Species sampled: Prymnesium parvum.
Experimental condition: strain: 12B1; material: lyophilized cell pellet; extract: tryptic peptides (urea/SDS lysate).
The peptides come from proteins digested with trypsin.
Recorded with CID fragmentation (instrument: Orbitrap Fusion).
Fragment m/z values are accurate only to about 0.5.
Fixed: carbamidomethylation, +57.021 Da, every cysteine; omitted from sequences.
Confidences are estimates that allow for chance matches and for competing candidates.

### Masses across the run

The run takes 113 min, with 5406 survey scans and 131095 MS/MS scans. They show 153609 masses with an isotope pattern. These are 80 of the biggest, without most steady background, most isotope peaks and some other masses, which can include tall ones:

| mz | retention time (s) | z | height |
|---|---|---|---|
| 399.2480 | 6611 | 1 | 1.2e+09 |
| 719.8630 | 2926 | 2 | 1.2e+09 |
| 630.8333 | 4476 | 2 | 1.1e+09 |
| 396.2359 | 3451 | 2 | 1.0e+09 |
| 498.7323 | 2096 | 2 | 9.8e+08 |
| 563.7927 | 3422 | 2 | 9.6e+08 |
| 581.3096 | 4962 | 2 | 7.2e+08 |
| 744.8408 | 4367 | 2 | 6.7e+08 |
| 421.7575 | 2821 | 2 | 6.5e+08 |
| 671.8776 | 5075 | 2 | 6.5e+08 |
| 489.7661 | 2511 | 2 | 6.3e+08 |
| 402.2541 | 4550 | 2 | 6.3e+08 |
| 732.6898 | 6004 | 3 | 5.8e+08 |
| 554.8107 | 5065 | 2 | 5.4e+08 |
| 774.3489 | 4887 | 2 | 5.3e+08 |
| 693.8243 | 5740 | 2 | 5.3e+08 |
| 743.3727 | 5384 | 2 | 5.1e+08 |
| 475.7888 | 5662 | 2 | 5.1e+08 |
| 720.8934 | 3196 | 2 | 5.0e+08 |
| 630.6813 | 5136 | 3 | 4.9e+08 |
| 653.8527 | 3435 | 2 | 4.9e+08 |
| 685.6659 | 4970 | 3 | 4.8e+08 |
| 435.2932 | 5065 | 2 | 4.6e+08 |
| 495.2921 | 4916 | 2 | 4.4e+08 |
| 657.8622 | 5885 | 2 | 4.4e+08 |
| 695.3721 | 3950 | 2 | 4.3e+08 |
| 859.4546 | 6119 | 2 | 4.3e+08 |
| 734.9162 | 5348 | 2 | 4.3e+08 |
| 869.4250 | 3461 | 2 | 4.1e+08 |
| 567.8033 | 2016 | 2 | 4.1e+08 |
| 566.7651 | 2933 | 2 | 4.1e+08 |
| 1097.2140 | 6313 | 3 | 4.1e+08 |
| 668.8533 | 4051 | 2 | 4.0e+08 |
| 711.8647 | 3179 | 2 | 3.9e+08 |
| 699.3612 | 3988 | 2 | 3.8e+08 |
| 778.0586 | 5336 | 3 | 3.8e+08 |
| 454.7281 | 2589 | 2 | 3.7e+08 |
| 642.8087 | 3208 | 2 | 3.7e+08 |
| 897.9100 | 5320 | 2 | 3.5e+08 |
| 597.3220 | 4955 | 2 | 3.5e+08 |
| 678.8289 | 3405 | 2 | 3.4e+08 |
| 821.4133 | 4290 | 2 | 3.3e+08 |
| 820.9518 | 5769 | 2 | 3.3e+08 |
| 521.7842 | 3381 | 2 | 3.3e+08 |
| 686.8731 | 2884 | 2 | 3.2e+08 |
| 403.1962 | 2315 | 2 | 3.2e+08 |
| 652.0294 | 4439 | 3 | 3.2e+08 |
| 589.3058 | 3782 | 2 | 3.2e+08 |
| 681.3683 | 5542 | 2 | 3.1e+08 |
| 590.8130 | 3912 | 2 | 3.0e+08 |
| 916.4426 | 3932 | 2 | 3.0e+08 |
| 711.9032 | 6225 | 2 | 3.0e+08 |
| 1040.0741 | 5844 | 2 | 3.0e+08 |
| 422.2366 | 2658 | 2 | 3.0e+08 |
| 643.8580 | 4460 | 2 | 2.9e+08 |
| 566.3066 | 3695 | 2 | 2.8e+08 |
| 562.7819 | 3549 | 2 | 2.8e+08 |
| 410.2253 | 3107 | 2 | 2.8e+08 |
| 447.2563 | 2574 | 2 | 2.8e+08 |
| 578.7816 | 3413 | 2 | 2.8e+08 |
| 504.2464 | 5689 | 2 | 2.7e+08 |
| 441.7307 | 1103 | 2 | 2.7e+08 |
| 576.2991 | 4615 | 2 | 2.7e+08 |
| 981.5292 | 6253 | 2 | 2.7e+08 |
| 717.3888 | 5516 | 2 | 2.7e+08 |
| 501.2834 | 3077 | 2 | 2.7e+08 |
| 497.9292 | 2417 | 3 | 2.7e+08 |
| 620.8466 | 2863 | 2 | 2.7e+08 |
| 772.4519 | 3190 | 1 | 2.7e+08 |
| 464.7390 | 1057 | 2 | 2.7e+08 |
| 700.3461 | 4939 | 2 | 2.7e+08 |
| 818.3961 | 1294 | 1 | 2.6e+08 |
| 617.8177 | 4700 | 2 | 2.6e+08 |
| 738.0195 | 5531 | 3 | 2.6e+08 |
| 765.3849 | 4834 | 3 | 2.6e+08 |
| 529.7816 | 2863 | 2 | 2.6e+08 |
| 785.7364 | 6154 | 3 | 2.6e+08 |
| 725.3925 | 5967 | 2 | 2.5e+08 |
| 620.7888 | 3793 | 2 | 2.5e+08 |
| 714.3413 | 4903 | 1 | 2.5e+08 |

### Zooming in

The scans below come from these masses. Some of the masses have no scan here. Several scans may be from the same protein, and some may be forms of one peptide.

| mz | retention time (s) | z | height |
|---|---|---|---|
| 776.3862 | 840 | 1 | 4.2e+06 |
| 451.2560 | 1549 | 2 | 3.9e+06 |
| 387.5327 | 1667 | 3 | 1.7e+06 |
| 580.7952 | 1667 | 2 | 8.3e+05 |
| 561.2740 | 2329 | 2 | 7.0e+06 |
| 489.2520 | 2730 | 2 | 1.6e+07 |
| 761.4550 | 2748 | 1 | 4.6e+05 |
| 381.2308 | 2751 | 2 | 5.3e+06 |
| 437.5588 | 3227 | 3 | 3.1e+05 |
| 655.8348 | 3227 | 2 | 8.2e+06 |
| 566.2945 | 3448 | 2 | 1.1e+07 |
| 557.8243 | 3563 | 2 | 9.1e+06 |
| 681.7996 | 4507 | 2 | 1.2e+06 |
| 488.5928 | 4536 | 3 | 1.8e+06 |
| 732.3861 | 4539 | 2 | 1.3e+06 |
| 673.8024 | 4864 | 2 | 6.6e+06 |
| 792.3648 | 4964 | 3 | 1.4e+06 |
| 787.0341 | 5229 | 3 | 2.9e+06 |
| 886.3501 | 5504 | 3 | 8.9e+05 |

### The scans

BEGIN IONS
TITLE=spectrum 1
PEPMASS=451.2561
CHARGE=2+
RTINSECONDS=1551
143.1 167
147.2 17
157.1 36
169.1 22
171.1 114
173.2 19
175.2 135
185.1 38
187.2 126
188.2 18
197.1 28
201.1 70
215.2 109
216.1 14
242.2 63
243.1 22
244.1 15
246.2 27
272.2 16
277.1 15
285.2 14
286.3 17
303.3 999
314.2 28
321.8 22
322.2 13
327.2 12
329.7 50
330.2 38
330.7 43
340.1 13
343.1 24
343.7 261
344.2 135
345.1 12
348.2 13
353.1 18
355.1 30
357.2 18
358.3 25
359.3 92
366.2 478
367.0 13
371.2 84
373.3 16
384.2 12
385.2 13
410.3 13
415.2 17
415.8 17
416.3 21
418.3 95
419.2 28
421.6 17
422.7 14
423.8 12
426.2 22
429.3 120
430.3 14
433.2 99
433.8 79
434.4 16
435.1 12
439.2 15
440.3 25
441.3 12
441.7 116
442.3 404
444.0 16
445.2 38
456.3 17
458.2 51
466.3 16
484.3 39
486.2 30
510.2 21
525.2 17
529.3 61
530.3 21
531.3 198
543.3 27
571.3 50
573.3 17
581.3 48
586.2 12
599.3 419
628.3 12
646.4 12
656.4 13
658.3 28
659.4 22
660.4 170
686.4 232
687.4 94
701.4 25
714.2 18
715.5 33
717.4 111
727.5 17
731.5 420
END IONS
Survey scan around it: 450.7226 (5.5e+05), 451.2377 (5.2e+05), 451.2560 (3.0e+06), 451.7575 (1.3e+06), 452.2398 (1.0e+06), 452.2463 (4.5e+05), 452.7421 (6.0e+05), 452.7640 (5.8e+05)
What each peak is: 175.2 = y1+; 303.3 = y2+; 418.3 = y3+; 531.3 = y4+; 660.4 = y5+; 731.5 = y6+; 366.2 = y6++; 171.1 = b2+; 242.2 = b3+; 371.2 = b4+; 484.3 = b5+; 599.3 = b6+; 157.1 = y1-H2O+; 581.3 = b6-H2O+; 143.1 = a2+; 571.3 = a6+; 442.3 = parent-H2O++; 419.2 = y3+ isotope
Putative peptide: GIAELDKR
Match confidence: 0.99

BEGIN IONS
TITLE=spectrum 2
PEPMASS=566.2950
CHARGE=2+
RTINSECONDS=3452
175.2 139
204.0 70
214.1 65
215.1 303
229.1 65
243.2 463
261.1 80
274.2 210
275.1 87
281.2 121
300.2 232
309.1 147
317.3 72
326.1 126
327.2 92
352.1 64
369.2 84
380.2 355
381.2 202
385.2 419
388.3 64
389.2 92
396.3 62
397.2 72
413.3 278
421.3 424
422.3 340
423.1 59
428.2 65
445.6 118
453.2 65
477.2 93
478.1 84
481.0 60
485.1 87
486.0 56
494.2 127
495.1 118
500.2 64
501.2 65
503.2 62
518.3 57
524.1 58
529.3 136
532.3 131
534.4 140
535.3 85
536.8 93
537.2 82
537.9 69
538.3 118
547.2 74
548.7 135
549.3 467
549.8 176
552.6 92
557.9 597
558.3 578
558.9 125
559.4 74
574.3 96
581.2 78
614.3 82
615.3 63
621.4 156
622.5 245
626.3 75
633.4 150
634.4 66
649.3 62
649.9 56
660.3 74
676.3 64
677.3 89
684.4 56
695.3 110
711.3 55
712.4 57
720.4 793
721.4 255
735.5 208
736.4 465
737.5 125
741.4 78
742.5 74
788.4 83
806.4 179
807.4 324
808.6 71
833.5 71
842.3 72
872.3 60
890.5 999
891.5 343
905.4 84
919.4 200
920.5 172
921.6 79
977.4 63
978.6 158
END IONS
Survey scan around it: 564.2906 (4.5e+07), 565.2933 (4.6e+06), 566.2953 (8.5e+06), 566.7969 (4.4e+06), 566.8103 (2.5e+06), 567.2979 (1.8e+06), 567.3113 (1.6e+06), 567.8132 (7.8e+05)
What each peak is: 175.2 = y1+; 274.2 = y2+; 421.3 = y3+; 534.4 = y4+; 621.4 = y5+; 735.5 = y6+; 806.4 = y7+; 920.5 = y8+; 326.1 = b4+; 397.2 = b5+; 711.3 = b8+; 309.1 = b4-NH3+; 380.2 = b5-NH3+; 494.2 = b6-NH3+; 581.2 = b7-NH3+; 921.6 = y8+ isotope
Putative peptide: GPGNANSLFVR
Match confidence: 0.99

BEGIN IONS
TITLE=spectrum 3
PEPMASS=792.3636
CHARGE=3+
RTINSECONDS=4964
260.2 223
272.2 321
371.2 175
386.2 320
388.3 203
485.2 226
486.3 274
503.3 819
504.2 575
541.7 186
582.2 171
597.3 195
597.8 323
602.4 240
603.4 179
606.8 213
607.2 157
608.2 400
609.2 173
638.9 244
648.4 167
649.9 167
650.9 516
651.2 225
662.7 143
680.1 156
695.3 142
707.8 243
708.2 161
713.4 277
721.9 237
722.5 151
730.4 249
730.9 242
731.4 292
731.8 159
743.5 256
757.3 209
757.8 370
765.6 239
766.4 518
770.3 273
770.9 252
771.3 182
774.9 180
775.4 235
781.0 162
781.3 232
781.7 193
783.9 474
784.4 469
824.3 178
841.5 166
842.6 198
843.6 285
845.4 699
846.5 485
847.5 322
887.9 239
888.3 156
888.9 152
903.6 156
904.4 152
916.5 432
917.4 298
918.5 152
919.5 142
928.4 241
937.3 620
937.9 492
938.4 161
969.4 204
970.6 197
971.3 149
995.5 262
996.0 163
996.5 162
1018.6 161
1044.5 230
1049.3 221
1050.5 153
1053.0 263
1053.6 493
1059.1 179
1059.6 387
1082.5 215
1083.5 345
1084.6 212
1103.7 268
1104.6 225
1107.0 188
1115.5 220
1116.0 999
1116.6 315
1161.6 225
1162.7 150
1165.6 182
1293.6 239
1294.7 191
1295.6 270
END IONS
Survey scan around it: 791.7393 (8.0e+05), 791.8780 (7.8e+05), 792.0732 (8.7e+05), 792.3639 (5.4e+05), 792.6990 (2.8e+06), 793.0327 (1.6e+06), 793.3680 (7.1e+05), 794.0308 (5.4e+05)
What each peak is: 260.2 = y2+; 388.3 = y3+; 503.3 = y4+; 602.4 = y5+; 845.4 = y7+; 916.5 = y8+; 1293.6 = y11+; 770.3 = b8+; 969.4 = b10+; 1082.5 = b11+; 541.7 = b11++; 680.1 = b13++; 937.3 = b18++; 485.2 = b10++ or y4-H2O+; 730.4 = y6+ or b14++; 846.5 = y7+ isotope; 917.4 = y8+ isotope; 1294.7 = y11+ isotope
Putative peptide: AGGHFGDQQAIEM[Oxidation]TADQVDQLK
Match confidence: 0.99

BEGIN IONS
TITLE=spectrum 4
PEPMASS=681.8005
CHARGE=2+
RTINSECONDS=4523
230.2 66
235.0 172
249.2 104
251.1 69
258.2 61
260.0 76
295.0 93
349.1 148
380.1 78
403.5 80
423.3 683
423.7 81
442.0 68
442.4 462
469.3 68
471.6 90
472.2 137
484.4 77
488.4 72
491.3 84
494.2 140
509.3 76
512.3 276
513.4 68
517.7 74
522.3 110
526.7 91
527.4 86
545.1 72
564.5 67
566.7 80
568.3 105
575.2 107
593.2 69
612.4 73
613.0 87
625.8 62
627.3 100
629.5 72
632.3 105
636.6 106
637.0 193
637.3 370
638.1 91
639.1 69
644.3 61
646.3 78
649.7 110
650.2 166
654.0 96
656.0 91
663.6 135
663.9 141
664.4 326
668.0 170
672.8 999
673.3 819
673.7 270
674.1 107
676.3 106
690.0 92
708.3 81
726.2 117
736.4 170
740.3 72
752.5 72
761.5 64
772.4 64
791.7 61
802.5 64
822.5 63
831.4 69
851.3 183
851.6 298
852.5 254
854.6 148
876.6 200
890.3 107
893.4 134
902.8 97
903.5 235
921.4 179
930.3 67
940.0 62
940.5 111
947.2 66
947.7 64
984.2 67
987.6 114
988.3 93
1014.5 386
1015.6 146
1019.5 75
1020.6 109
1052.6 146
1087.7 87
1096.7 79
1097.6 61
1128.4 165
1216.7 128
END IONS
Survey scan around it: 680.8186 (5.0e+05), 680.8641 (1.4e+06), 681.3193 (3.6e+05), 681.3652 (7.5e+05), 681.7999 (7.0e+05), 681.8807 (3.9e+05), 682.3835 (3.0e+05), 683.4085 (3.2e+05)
What each peak is: 423.3 = y3+; 522.3 = y4+; 637.3 = y5+; 736.4 = y6+; 851.3 = y7+; 1014.5 = y8+; 1128.4 = y9+; 235.0 = b2+; 349.1 = b3+; 512.3 = b4+; 627.3 = b5+; 726.2 = b6+; 940.5 = b8+; 258.2 = y2-H2O+; 494.2 = b4-H2O+; 708.3 = b6-H2O+; 672.8 = parent-H2O++; 513.4 = b4+ isotope; 1015.6 = y8+ isotope
Putative peptide: M[Oxidation]SNYDVDVFTR
Match confidence: 0.99

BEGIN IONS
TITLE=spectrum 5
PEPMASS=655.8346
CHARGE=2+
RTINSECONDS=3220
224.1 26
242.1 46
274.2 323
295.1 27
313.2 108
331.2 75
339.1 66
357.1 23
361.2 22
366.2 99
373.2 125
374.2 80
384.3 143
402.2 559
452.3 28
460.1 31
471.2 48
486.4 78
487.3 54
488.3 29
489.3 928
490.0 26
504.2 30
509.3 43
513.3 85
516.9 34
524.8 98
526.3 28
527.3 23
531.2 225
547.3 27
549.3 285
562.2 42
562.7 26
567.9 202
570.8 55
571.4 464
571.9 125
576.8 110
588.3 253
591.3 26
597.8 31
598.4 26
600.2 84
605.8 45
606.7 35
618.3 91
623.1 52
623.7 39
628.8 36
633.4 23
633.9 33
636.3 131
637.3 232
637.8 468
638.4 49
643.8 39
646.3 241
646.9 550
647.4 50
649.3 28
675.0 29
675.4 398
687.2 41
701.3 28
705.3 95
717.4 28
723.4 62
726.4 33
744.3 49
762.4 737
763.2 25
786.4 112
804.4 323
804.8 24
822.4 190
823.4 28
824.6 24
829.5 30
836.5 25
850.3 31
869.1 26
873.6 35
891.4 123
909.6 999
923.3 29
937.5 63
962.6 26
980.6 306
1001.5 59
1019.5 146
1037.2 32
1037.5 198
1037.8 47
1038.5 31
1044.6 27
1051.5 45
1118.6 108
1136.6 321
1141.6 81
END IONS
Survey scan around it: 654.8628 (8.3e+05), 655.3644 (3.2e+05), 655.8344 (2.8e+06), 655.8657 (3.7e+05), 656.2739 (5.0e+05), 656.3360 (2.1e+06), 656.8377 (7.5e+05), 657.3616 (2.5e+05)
What each peak is: 274.2 = y2+; 489.3 = y4+; 588.3 = y5+; 675.4 = y6+; 762.4 = y7+; 909.6 = y8+; 980.6 = y9+; 1051.5 = y10+; 576.8 = y11++; 331.2 = b4+; 549.3 = b6+; 636.3 = b7+; 723.4 = b8+; 822.4 = b9+; 1037.5 = b11+; 1136.6 = b12+; 962.6 = y9-H2O+; 567.9 = y11-H2O++; 242.1 = b3-H2O+; 313.2 = b4-H2O+; 531.2 = b6-H2O+; 618.3 = b7-H2O+; 705.3 = b8-H2O+; 804.4 = b9-H2O+; 891.4 = b10-H2O+; 1019.5 = b11-H2O+; 1118.6 = b12-H2O+; 384.3 = y3-H2O+ or b5-H2O+; 402.2 = y3+ or b5+; 646.9 = parent-H2O++; 823.4 = b9+ isotope
Putative peptide: ASTAAFSSVSQVR
Match confidence: 0.99

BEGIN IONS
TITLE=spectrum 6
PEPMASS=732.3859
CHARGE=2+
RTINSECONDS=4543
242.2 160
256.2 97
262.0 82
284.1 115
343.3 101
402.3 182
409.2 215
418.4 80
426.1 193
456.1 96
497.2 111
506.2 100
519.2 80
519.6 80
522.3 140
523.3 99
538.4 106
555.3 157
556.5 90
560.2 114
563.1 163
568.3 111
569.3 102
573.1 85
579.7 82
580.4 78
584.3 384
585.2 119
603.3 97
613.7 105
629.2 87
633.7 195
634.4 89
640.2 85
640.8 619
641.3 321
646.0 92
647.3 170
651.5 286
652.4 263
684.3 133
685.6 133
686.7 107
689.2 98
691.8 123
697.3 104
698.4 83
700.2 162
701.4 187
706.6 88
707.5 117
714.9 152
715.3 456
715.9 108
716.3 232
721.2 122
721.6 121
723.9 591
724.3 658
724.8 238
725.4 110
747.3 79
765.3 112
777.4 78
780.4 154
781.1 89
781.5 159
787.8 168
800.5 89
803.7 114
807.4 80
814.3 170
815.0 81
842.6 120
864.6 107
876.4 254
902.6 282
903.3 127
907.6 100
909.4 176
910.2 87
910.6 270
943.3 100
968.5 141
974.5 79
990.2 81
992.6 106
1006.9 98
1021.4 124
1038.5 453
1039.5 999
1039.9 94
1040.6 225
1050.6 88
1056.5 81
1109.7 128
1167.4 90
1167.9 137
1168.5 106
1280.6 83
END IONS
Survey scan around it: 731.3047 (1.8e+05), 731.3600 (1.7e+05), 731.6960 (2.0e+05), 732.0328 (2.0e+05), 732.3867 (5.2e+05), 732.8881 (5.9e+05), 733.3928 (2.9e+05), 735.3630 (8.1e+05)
What each peak is: 262.0 = y2+; 409.2 = y3+; 522.3 = y4+; 651.5 = y5+; 780.4 = y6+; 909.4 = y7+; 1038.5 = y8+; 640.8 = y10++; 555.3 = b5+; 684.3 = b6+; 723.9 = parent-H2O++; 724.3 = parent-NH3++
Putative peptide: AILKEEEEIFSR
Match confidence: 0.99

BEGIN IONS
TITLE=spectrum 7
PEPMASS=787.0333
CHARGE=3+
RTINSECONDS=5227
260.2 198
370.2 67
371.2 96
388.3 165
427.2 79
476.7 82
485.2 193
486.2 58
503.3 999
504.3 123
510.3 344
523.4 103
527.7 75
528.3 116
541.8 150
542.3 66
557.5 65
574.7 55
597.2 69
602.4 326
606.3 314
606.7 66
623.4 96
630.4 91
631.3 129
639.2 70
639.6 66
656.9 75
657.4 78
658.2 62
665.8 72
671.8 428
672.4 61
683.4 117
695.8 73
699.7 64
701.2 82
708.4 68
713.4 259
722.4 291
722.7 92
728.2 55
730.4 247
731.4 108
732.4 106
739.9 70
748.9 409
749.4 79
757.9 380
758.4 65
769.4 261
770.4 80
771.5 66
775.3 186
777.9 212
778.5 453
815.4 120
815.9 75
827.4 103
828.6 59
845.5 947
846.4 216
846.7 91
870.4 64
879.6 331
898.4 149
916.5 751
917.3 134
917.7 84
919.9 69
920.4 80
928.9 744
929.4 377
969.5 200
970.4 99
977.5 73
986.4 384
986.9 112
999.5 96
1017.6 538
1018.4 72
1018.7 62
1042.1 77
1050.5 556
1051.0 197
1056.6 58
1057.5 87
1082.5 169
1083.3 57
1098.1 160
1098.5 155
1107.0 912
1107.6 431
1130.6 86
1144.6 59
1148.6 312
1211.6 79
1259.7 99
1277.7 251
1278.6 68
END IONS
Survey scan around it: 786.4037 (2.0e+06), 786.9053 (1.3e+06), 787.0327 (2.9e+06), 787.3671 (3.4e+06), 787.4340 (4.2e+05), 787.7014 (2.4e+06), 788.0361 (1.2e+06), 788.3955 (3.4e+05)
Relative to scan 3, this peptide measures about 15.99 Da lighter. The peaks in common include scan 3's b11+, b11++, y2+, y3+, y4+, y5+, y7+ and y8+. Moved by the same mass, divided by the ion's charge: scan 3's b13++ to 671.8, b18++ to 928.9, y11+ to 1277.7.
What each peak is: 260.2 = y2+; 388.3 = y3+; 503.3 = y4+; 602.4 = y5+; 730.4 = y6+; 845.5 = y7+; 916.5 = y8+; 1017.6 = y9+; 1148.6 = y10+; 1277.7 = y11+; 1144.6 = y21++; 898.4 = b9+; 969.5 = b10+; 485.2 = b10++; 1082.5 = b11+; 541.8 = b11++; 1211.6 = b12+; 606.3 = b12++; 671.8 = b13++; 757.9 = b15++; 815.4 = b16++; 879.6 = b17++; 928.9 = b18++; 986.4 = b19++; 1050.5 = b20++; 1107.0 = b21++; 999.5 = y9-H2O+; 1130.6 = y10-H2O+; 630.4 = y11-H2O++; 748.9 = b15-H2O++; 919.9 = b18-H2O++; 977.5 = b19-H2O++; 1098.1 = b21-H2O++; 713.4 = y6-NH3+ or b14-H2O++; 722.4 = b14++ or y13-H2O++; 504.3 = y4+ isotope; 846.4 = y7+ isotope; 917.3 = y8+ isotope; 970.4 = b10+ isotope; 1018.4 = y9+ isotope; 1278.6 = y11+ isotope
Putative peptide: AGGHFGDQQAIEMTADQVDQLK
Match confidence: 0.99

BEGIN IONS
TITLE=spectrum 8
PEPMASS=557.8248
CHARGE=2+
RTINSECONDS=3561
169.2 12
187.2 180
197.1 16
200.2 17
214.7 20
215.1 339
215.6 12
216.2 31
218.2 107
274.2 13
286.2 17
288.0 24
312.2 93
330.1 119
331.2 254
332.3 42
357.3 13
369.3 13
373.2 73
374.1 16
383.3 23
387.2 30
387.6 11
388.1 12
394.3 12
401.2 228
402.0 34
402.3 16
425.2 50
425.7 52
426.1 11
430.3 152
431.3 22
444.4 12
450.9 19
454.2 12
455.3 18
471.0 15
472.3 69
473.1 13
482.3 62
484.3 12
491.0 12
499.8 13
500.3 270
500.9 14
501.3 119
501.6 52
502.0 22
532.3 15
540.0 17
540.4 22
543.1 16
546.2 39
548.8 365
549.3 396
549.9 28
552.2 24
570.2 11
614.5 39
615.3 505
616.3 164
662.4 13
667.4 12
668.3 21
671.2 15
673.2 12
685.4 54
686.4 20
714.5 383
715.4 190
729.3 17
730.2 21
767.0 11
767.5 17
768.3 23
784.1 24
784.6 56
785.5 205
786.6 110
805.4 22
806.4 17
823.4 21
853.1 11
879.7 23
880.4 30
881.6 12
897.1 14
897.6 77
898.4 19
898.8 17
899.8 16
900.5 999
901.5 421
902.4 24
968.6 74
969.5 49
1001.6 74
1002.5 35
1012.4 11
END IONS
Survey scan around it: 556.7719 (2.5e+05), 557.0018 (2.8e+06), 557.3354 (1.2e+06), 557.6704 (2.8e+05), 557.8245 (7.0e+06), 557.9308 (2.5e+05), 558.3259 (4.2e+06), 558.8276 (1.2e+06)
What each peak is: 218.2 = y2+; 331.2 = y3+; 430.3 = y4+; 615.3 = y6+; 714.5 = y7+; 785.5 = y8+; 900.5 = y9+; 1001.6 = y10+; 215.1 = b2+; 330.1 = b3+; 401.2 = b4+; 500.3 = b5+; 685.4 = b7+; 784.6 = b8+; 897.6 = b9+; 968.6 = b10+; 312.2 = b3-H2O+; 383.3 = b4-H2O+; 482.3 = b5-H2O+; 668.3 = b7-NH3+; 880.4 = b9-NH3+; 187.2 = a2+; 373.2 = a4+; 472.3 = a5+; 548.8 = parent-H2O++; 402.0 = b4+ isotope; 431.3 = y4+ isotope; 616.3 = y6+ isotope; 686.4 = b7+ isotope; 715.4 = y7+ isotope; 786.6 = y8+ isotope; 881.6 = b9-NH3+ isotope; 898.4 = b9+ isotope; 901.5 = y9+ isotope; 969.5 = b10+ isotope; 1002.5 = y10+ isotope
Putative peptide: LTDAVNAVIAK
Match confidence: 0.99

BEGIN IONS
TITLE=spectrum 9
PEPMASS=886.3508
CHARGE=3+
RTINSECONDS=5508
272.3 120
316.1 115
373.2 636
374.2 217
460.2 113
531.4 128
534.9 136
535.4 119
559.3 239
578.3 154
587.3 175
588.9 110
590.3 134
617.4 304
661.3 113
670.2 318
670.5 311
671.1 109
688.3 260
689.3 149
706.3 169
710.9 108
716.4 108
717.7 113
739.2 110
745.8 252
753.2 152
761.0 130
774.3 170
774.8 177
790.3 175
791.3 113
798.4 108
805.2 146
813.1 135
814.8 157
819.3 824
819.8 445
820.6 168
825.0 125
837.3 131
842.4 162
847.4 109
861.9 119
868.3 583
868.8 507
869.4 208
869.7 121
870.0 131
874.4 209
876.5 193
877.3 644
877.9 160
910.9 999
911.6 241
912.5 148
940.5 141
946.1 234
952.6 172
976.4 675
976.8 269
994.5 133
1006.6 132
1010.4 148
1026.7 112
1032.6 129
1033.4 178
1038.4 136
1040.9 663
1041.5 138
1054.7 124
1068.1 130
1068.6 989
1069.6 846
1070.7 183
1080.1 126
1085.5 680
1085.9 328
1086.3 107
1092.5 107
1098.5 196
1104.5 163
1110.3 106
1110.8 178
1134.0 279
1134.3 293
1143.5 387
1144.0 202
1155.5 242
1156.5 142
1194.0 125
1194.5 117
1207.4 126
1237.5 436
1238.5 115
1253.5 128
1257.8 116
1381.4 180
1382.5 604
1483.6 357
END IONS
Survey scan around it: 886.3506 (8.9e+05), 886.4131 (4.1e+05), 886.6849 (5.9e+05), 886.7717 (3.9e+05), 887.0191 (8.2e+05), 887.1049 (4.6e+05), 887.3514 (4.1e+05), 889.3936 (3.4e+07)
What each peak is: 590.3 = y4+; 617.4 = y10++; 745.8 = y12++; 774.3 = y13++; 825.0 = y14++; 910.9 = y16++; 976.4 = y17++; 1040.9 = y18++; 1134.3 = y19++; 1207.4 = y20++; 706.3 = b5+; 837.3 = b6+; 1110.3 = b9+; 373.2 = b3-H2O+; 559.3 = b4-H2O+; 819.3 = b6-H2O+; 1092.5 = b9-H2O+; 588.9 = y9++ or y15+++; 374.2 = b3-H2O+ isotope
Putative peptide: ENFWEMGDTGPCGPCSEIHYDR
Match confidence: 0.99

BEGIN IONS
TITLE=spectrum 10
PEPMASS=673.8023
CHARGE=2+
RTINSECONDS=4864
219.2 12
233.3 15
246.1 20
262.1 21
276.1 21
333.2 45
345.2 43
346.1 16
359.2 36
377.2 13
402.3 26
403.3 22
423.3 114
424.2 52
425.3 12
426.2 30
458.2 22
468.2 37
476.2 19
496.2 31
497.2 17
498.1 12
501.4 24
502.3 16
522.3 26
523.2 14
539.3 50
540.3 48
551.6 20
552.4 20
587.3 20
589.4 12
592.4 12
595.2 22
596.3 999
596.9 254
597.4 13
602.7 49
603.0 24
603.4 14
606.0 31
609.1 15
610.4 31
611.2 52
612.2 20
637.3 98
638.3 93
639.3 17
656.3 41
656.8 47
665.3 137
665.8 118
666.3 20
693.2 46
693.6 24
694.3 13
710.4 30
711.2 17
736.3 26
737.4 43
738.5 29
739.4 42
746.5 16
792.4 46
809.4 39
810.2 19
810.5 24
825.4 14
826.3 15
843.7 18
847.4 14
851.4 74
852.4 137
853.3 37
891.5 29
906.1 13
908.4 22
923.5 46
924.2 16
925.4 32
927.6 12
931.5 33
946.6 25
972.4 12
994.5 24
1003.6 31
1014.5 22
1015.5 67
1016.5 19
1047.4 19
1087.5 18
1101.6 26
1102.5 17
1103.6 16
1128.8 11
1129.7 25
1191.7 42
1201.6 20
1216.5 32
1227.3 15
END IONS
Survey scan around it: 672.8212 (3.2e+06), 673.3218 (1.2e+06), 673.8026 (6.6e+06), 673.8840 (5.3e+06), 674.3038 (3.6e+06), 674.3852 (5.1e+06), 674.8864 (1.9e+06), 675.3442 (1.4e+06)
Against scan 4, the neutral mass is about 16.00 Da lighter. Shared peaks include scan 4's y3+, y4+, y5+, y6+, y7+ and y8+. Shifted by that mass: that scan's b3+ to 333.2, b4+ to 496.2, b5+ to 611.2, b6+ to 710.4.
What each peak is: 276.1 = y2+; 423.3 = y3+; 522.3 = y4+; 637.3 = y5+; 736.3 = y6+; 851.4 = y7+; 426.2 = y7++; 1014.5 = y8+; 333.2 = b3+; 496.2 = b4+; 611.2 = b5+; 710.4 = b6+; 693.2 = b6-NH3+; 468.2 = a4+; 612.2 = b5+ isotope; 711.2 = b6+ isotope
Putative peptide: MSNYDVDVFTR
Match confidence: 0.90

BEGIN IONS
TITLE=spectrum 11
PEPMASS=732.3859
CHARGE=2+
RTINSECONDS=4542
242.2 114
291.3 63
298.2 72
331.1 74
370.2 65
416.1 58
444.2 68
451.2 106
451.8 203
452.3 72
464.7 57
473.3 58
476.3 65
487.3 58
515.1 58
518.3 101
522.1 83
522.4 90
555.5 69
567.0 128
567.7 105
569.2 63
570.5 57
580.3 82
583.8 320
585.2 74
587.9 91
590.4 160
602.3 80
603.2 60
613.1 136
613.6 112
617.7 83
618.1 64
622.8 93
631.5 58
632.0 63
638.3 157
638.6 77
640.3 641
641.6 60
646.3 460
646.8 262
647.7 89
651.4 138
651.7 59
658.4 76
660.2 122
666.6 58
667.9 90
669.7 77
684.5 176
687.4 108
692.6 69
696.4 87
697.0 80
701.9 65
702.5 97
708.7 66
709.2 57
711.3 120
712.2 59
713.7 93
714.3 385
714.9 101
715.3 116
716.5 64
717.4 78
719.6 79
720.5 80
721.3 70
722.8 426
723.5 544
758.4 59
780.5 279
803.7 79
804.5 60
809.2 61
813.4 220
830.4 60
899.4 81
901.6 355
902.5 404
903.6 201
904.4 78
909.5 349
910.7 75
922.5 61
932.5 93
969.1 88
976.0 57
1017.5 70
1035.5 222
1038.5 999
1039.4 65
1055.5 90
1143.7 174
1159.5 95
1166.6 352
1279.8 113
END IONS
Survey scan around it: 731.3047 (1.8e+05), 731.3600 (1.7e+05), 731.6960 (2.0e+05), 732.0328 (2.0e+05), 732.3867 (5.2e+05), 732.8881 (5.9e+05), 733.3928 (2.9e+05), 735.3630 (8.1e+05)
The same precursor as scan 6 and at about the same time. The peaks in common include that scan's b5+, b6+, y4+, y5+, y6+, y7+ and y8+.
What each peak is: 522.4 = y4+; 651.4 = y5+; 780.5 = y6+; 909.5 = y7+; 1038.5 = y8+; 1166.6 = y9+; 583.8 = y9++; 1279.8 = y10+; 640.3 = y10++; 697.0 = y11++; 298.2 = b3+; 555.5 = b5+; 684.5 = b6+; 813.4 = b7+; 723.5 = parent-H2O++; 910.7 = y7+ isotope; 1039.4 = y8+ isotope
Putative peptide: AILKEEEEIFSR
Match confidence: 0.99

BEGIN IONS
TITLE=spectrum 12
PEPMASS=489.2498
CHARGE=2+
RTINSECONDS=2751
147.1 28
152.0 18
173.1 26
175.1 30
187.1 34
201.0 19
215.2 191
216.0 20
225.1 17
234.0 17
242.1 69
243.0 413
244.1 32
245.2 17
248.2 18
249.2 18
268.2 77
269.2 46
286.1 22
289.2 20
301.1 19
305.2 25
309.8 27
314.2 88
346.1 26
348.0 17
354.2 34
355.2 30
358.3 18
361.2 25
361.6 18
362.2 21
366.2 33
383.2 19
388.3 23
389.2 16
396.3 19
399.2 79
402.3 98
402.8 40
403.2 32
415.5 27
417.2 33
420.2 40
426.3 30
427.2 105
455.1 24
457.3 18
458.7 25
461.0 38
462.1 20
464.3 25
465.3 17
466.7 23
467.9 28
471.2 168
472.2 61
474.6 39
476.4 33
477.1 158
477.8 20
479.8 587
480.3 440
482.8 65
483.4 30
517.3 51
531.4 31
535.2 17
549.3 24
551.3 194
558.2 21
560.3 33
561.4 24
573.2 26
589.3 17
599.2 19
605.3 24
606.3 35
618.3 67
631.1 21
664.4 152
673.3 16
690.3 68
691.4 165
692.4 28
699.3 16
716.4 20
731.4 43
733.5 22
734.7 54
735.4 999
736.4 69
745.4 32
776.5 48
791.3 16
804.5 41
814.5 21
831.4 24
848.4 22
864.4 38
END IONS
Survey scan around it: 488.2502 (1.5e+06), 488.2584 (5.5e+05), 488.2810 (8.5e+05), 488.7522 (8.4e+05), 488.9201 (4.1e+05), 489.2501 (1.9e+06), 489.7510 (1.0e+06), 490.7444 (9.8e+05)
What each peak is: 147.1 = y1+; 305.2 = y3+; 420.2 = y4+; 551.3 = y5+; 664.4 = y6+; 735.4 = y7+; 864.4 = y8+; 243.0 = b2+; 314.2 = b3+; 427.2 = b4+; 831.4 = b8+; 215.2 = a2+; 286.1 = a3+; 479.8 = parent-H2O++; 736.4 = y7+ isotope
Putative peptide: LEAIMDASK
Match confidence: 0.99

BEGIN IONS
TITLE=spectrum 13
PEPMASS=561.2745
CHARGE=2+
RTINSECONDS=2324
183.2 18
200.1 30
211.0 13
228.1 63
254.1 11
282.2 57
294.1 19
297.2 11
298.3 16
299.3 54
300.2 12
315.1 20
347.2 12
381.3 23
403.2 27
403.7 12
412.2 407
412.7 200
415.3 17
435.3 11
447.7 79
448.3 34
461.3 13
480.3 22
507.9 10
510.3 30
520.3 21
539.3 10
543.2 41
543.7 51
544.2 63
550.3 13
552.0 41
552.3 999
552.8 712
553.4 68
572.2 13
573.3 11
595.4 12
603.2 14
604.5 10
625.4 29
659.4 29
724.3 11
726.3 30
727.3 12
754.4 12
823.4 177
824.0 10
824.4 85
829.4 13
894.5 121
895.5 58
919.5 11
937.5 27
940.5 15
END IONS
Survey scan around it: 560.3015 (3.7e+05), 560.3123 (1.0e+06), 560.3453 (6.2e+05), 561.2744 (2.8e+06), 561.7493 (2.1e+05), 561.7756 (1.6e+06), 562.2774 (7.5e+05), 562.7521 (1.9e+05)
What each peak is: 381.3 = y3+; 510.3 = y4+; 625.4 = y5+; 726.3 = y6+; 823.4 = y7+; 412.2 = y7++; 894.5 = y8+; 447.7 = y8++; 228.1 = b2+; 299.3 = b3+; 403.2 = y7-H2O++; 282.2 = b3-NH3+; 480.3 = b5-NH3+; 200.1 = a2+; 552.3 = parent-H2O++; 727.3 = y6+ isotope; 895.5 = y8+ isotope
Putative peptide: QVAPTDESFK
Match confidence: 0.99

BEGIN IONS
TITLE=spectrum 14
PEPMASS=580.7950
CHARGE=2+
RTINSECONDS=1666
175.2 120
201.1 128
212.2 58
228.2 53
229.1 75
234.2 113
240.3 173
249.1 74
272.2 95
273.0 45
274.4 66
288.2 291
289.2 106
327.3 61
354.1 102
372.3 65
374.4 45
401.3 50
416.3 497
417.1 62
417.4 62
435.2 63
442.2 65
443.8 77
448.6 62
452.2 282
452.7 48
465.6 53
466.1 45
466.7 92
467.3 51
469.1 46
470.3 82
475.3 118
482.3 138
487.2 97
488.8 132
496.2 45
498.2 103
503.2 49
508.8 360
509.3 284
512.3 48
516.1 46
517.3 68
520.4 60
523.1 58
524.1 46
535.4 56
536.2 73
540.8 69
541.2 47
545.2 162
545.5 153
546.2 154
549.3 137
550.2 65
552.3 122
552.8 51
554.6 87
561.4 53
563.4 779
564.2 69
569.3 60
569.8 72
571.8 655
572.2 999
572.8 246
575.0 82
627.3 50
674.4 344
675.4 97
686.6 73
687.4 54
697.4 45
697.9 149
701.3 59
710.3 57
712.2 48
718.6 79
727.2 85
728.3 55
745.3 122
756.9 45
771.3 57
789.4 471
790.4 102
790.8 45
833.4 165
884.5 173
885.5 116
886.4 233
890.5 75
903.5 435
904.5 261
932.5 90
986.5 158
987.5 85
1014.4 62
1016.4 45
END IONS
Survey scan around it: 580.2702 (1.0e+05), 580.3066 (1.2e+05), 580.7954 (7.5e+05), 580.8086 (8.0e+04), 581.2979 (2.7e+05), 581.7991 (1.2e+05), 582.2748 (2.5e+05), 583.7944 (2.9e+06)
What each peak is: 175.2 = y1+; 288.2 = y2+; 416.3 = y3+; 674.4 = y5+; 789.4 = y6+; 903.5 = y7+; 452.2 = y7++; 508.8 = y8++; 552.3 = y9++; 372.3 = b4+; 487.2 = b5+; 745.3 = b7+; 986.5 = b9+; 886.4 = y7-NH3+; 354.1 = b4-H2O+; 470.3 = b5-NH3+; 727.2 = b7-H2O+; 572.2 = parent-H2O++; 675.4 = y5+ isotope; 790.4 = y6+ isotope; 904.5 = y7+ isotope; 987.5 = b9+ isotope
Putative peptide: GSLNDEEKLR
Match confidence: 0.99

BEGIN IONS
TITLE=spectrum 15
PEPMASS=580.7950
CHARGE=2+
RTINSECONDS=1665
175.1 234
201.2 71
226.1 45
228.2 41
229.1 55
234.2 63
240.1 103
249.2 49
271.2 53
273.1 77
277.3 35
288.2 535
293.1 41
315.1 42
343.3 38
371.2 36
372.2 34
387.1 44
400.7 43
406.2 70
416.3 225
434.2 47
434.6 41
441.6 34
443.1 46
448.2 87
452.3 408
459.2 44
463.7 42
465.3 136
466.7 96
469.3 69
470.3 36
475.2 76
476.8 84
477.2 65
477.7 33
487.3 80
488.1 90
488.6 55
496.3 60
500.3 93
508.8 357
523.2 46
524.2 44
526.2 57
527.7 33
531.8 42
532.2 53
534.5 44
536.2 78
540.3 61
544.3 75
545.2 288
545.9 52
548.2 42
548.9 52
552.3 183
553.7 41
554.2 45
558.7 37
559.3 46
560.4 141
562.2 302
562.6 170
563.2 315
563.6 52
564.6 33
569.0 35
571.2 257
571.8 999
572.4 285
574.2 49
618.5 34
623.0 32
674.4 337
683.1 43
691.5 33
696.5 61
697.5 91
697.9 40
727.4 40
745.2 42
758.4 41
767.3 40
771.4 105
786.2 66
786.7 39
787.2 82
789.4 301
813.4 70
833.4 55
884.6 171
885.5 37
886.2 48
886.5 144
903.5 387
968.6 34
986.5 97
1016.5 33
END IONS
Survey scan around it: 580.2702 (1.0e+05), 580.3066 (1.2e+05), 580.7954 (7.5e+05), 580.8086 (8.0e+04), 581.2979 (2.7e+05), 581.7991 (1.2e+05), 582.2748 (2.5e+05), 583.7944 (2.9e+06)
Same precursor as scan 14 and at about the same time. Recurring here: scan 14's y2+, y3+, y5+, y6+, y7+, y7++, y8++ and y9++.
What each peak is: 175.1 = y1+; 288.2 = y2+; 416.3 = y3+; 545.2 = y4+; 674.4 = y5+; 789.4 = y6+; 903.5 = y7+; 452.3 = y7++; 1016.5 = y8+; 508.8 = y8++; 552.3 = y9++; 487.3 = b5+; 745.2 = b7+; 986.5 = b9+; 771.4 = y6-H2O+; 240.1 = b3-H2O+; 727.4 = b7-H2O+; 571.8 = parent-H2O++
Putative peptide: GSLNDEEKLR
Match confidence: 0.99

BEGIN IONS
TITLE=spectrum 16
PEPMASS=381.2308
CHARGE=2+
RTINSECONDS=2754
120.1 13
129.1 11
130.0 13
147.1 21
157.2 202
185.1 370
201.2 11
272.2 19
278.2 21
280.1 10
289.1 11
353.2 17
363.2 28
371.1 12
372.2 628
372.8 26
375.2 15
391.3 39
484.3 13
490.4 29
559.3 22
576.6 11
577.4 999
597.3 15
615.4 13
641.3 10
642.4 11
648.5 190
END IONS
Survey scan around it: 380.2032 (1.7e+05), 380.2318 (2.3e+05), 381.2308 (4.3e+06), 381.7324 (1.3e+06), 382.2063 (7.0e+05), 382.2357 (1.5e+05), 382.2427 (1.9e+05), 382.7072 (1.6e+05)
What each peak is: 147.1 = y1+; 278.2 = y2+; 391.3 = y3+; 490.4 = y4+; 577.4 = y5+; 648.5 = y6+; 185.1 = b2+; 559.3 = y5-H2O+; 157.2 = a2+; 372.2 = parent-H2O++
Putative peptide: LASVLMK
Match confidence: 0.99

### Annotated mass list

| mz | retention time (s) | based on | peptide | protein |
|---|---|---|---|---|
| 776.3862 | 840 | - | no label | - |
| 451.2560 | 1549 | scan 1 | GIAELDKR | Alanine--tRNA ligase (A0AB34JSZ8) |
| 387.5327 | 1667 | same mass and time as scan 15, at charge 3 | GSLNDEEKLR | Alanine--tRNA ligase (A0AB34JSZ8) |
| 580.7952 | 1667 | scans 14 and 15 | GSLNDEEKLR | Alanine--tRNA ligase (A0AB34JSZ8) |
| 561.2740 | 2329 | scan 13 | QVAPTDESFK | Alanine--tRNA ligase (A0AB34JSZ8) |
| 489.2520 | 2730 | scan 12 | LEAIMDASK | Alanine--tRNA ligase (A0AB34JSZ8) |
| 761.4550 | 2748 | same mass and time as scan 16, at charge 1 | LASVLMK | Alanine--tRNA ligase (A0AB34JSZ8) |
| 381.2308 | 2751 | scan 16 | LASVLMK | Alanine--tRNA ligase (A0AB34JSZ8) |
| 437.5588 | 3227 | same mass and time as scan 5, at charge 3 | ASTAAFSSVSQVR | Alanine--tRNA ligase (A0AB34JSZ8) |
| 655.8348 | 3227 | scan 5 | ASTAAFSSVSQVR | Alanine--tRNA ligase (A0AB34JSZ8) |
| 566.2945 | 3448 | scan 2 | GPGNANSLFVR | Translocon-associated protein subunit beta (A0AB34JX24) |
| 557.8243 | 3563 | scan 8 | LTDAVNAVIAK | Alanine--tRNA ligase (A0AB34JSZ8) |
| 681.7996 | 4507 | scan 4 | M[Oxidation]SNYDVDVFTR | Alanine--tRNA ligase (A0AB34JSZ8) |
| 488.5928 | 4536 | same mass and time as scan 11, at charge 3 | AILKEEEEIFSR | Alanine--tRNA ligase (A0AB34JSZ8) |
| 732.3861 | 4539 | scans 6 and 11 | AILKEEEEIFSR | Alanine--tRNA ligase (A0AB34JSZ8) |
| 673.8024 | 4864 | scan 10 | MSNYDVDVFTR | Alanine--tRNA ligase (A0AB34JSZ8) |
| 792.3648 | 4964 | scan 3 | AGGHFGDQQAIEM[Oxidation]TADQVDQLK | Alanine--tRNA ligase (A0AB34JSZ8) |
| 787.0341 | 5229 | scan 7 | AGGHFGDQQAIEMTADQVDQLK | Alanine--tRNA ligase (A0AB34JSZ8) |
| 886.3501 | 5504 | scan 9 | ENFWEMGDTGPCGPCSEIHYDR | Alanine--tRNA ligase (A0AB34JSZ8) |

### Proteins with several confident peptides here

- Scans 1, 3, 4, 5, 6, 7, 8, 9, 10, 11, 12, 13, 14, 15 and 16: 11 peptides of Alanine--tRNA ligase (AB1Y20_018732, A0AB34JSZ8). These scans cover residues 25-35, 112-124, 286-307, 360-366, 368-378, 487-498, 503-510, 568-589, 593-602, 618-626 and 734-743 of its 1061 residues.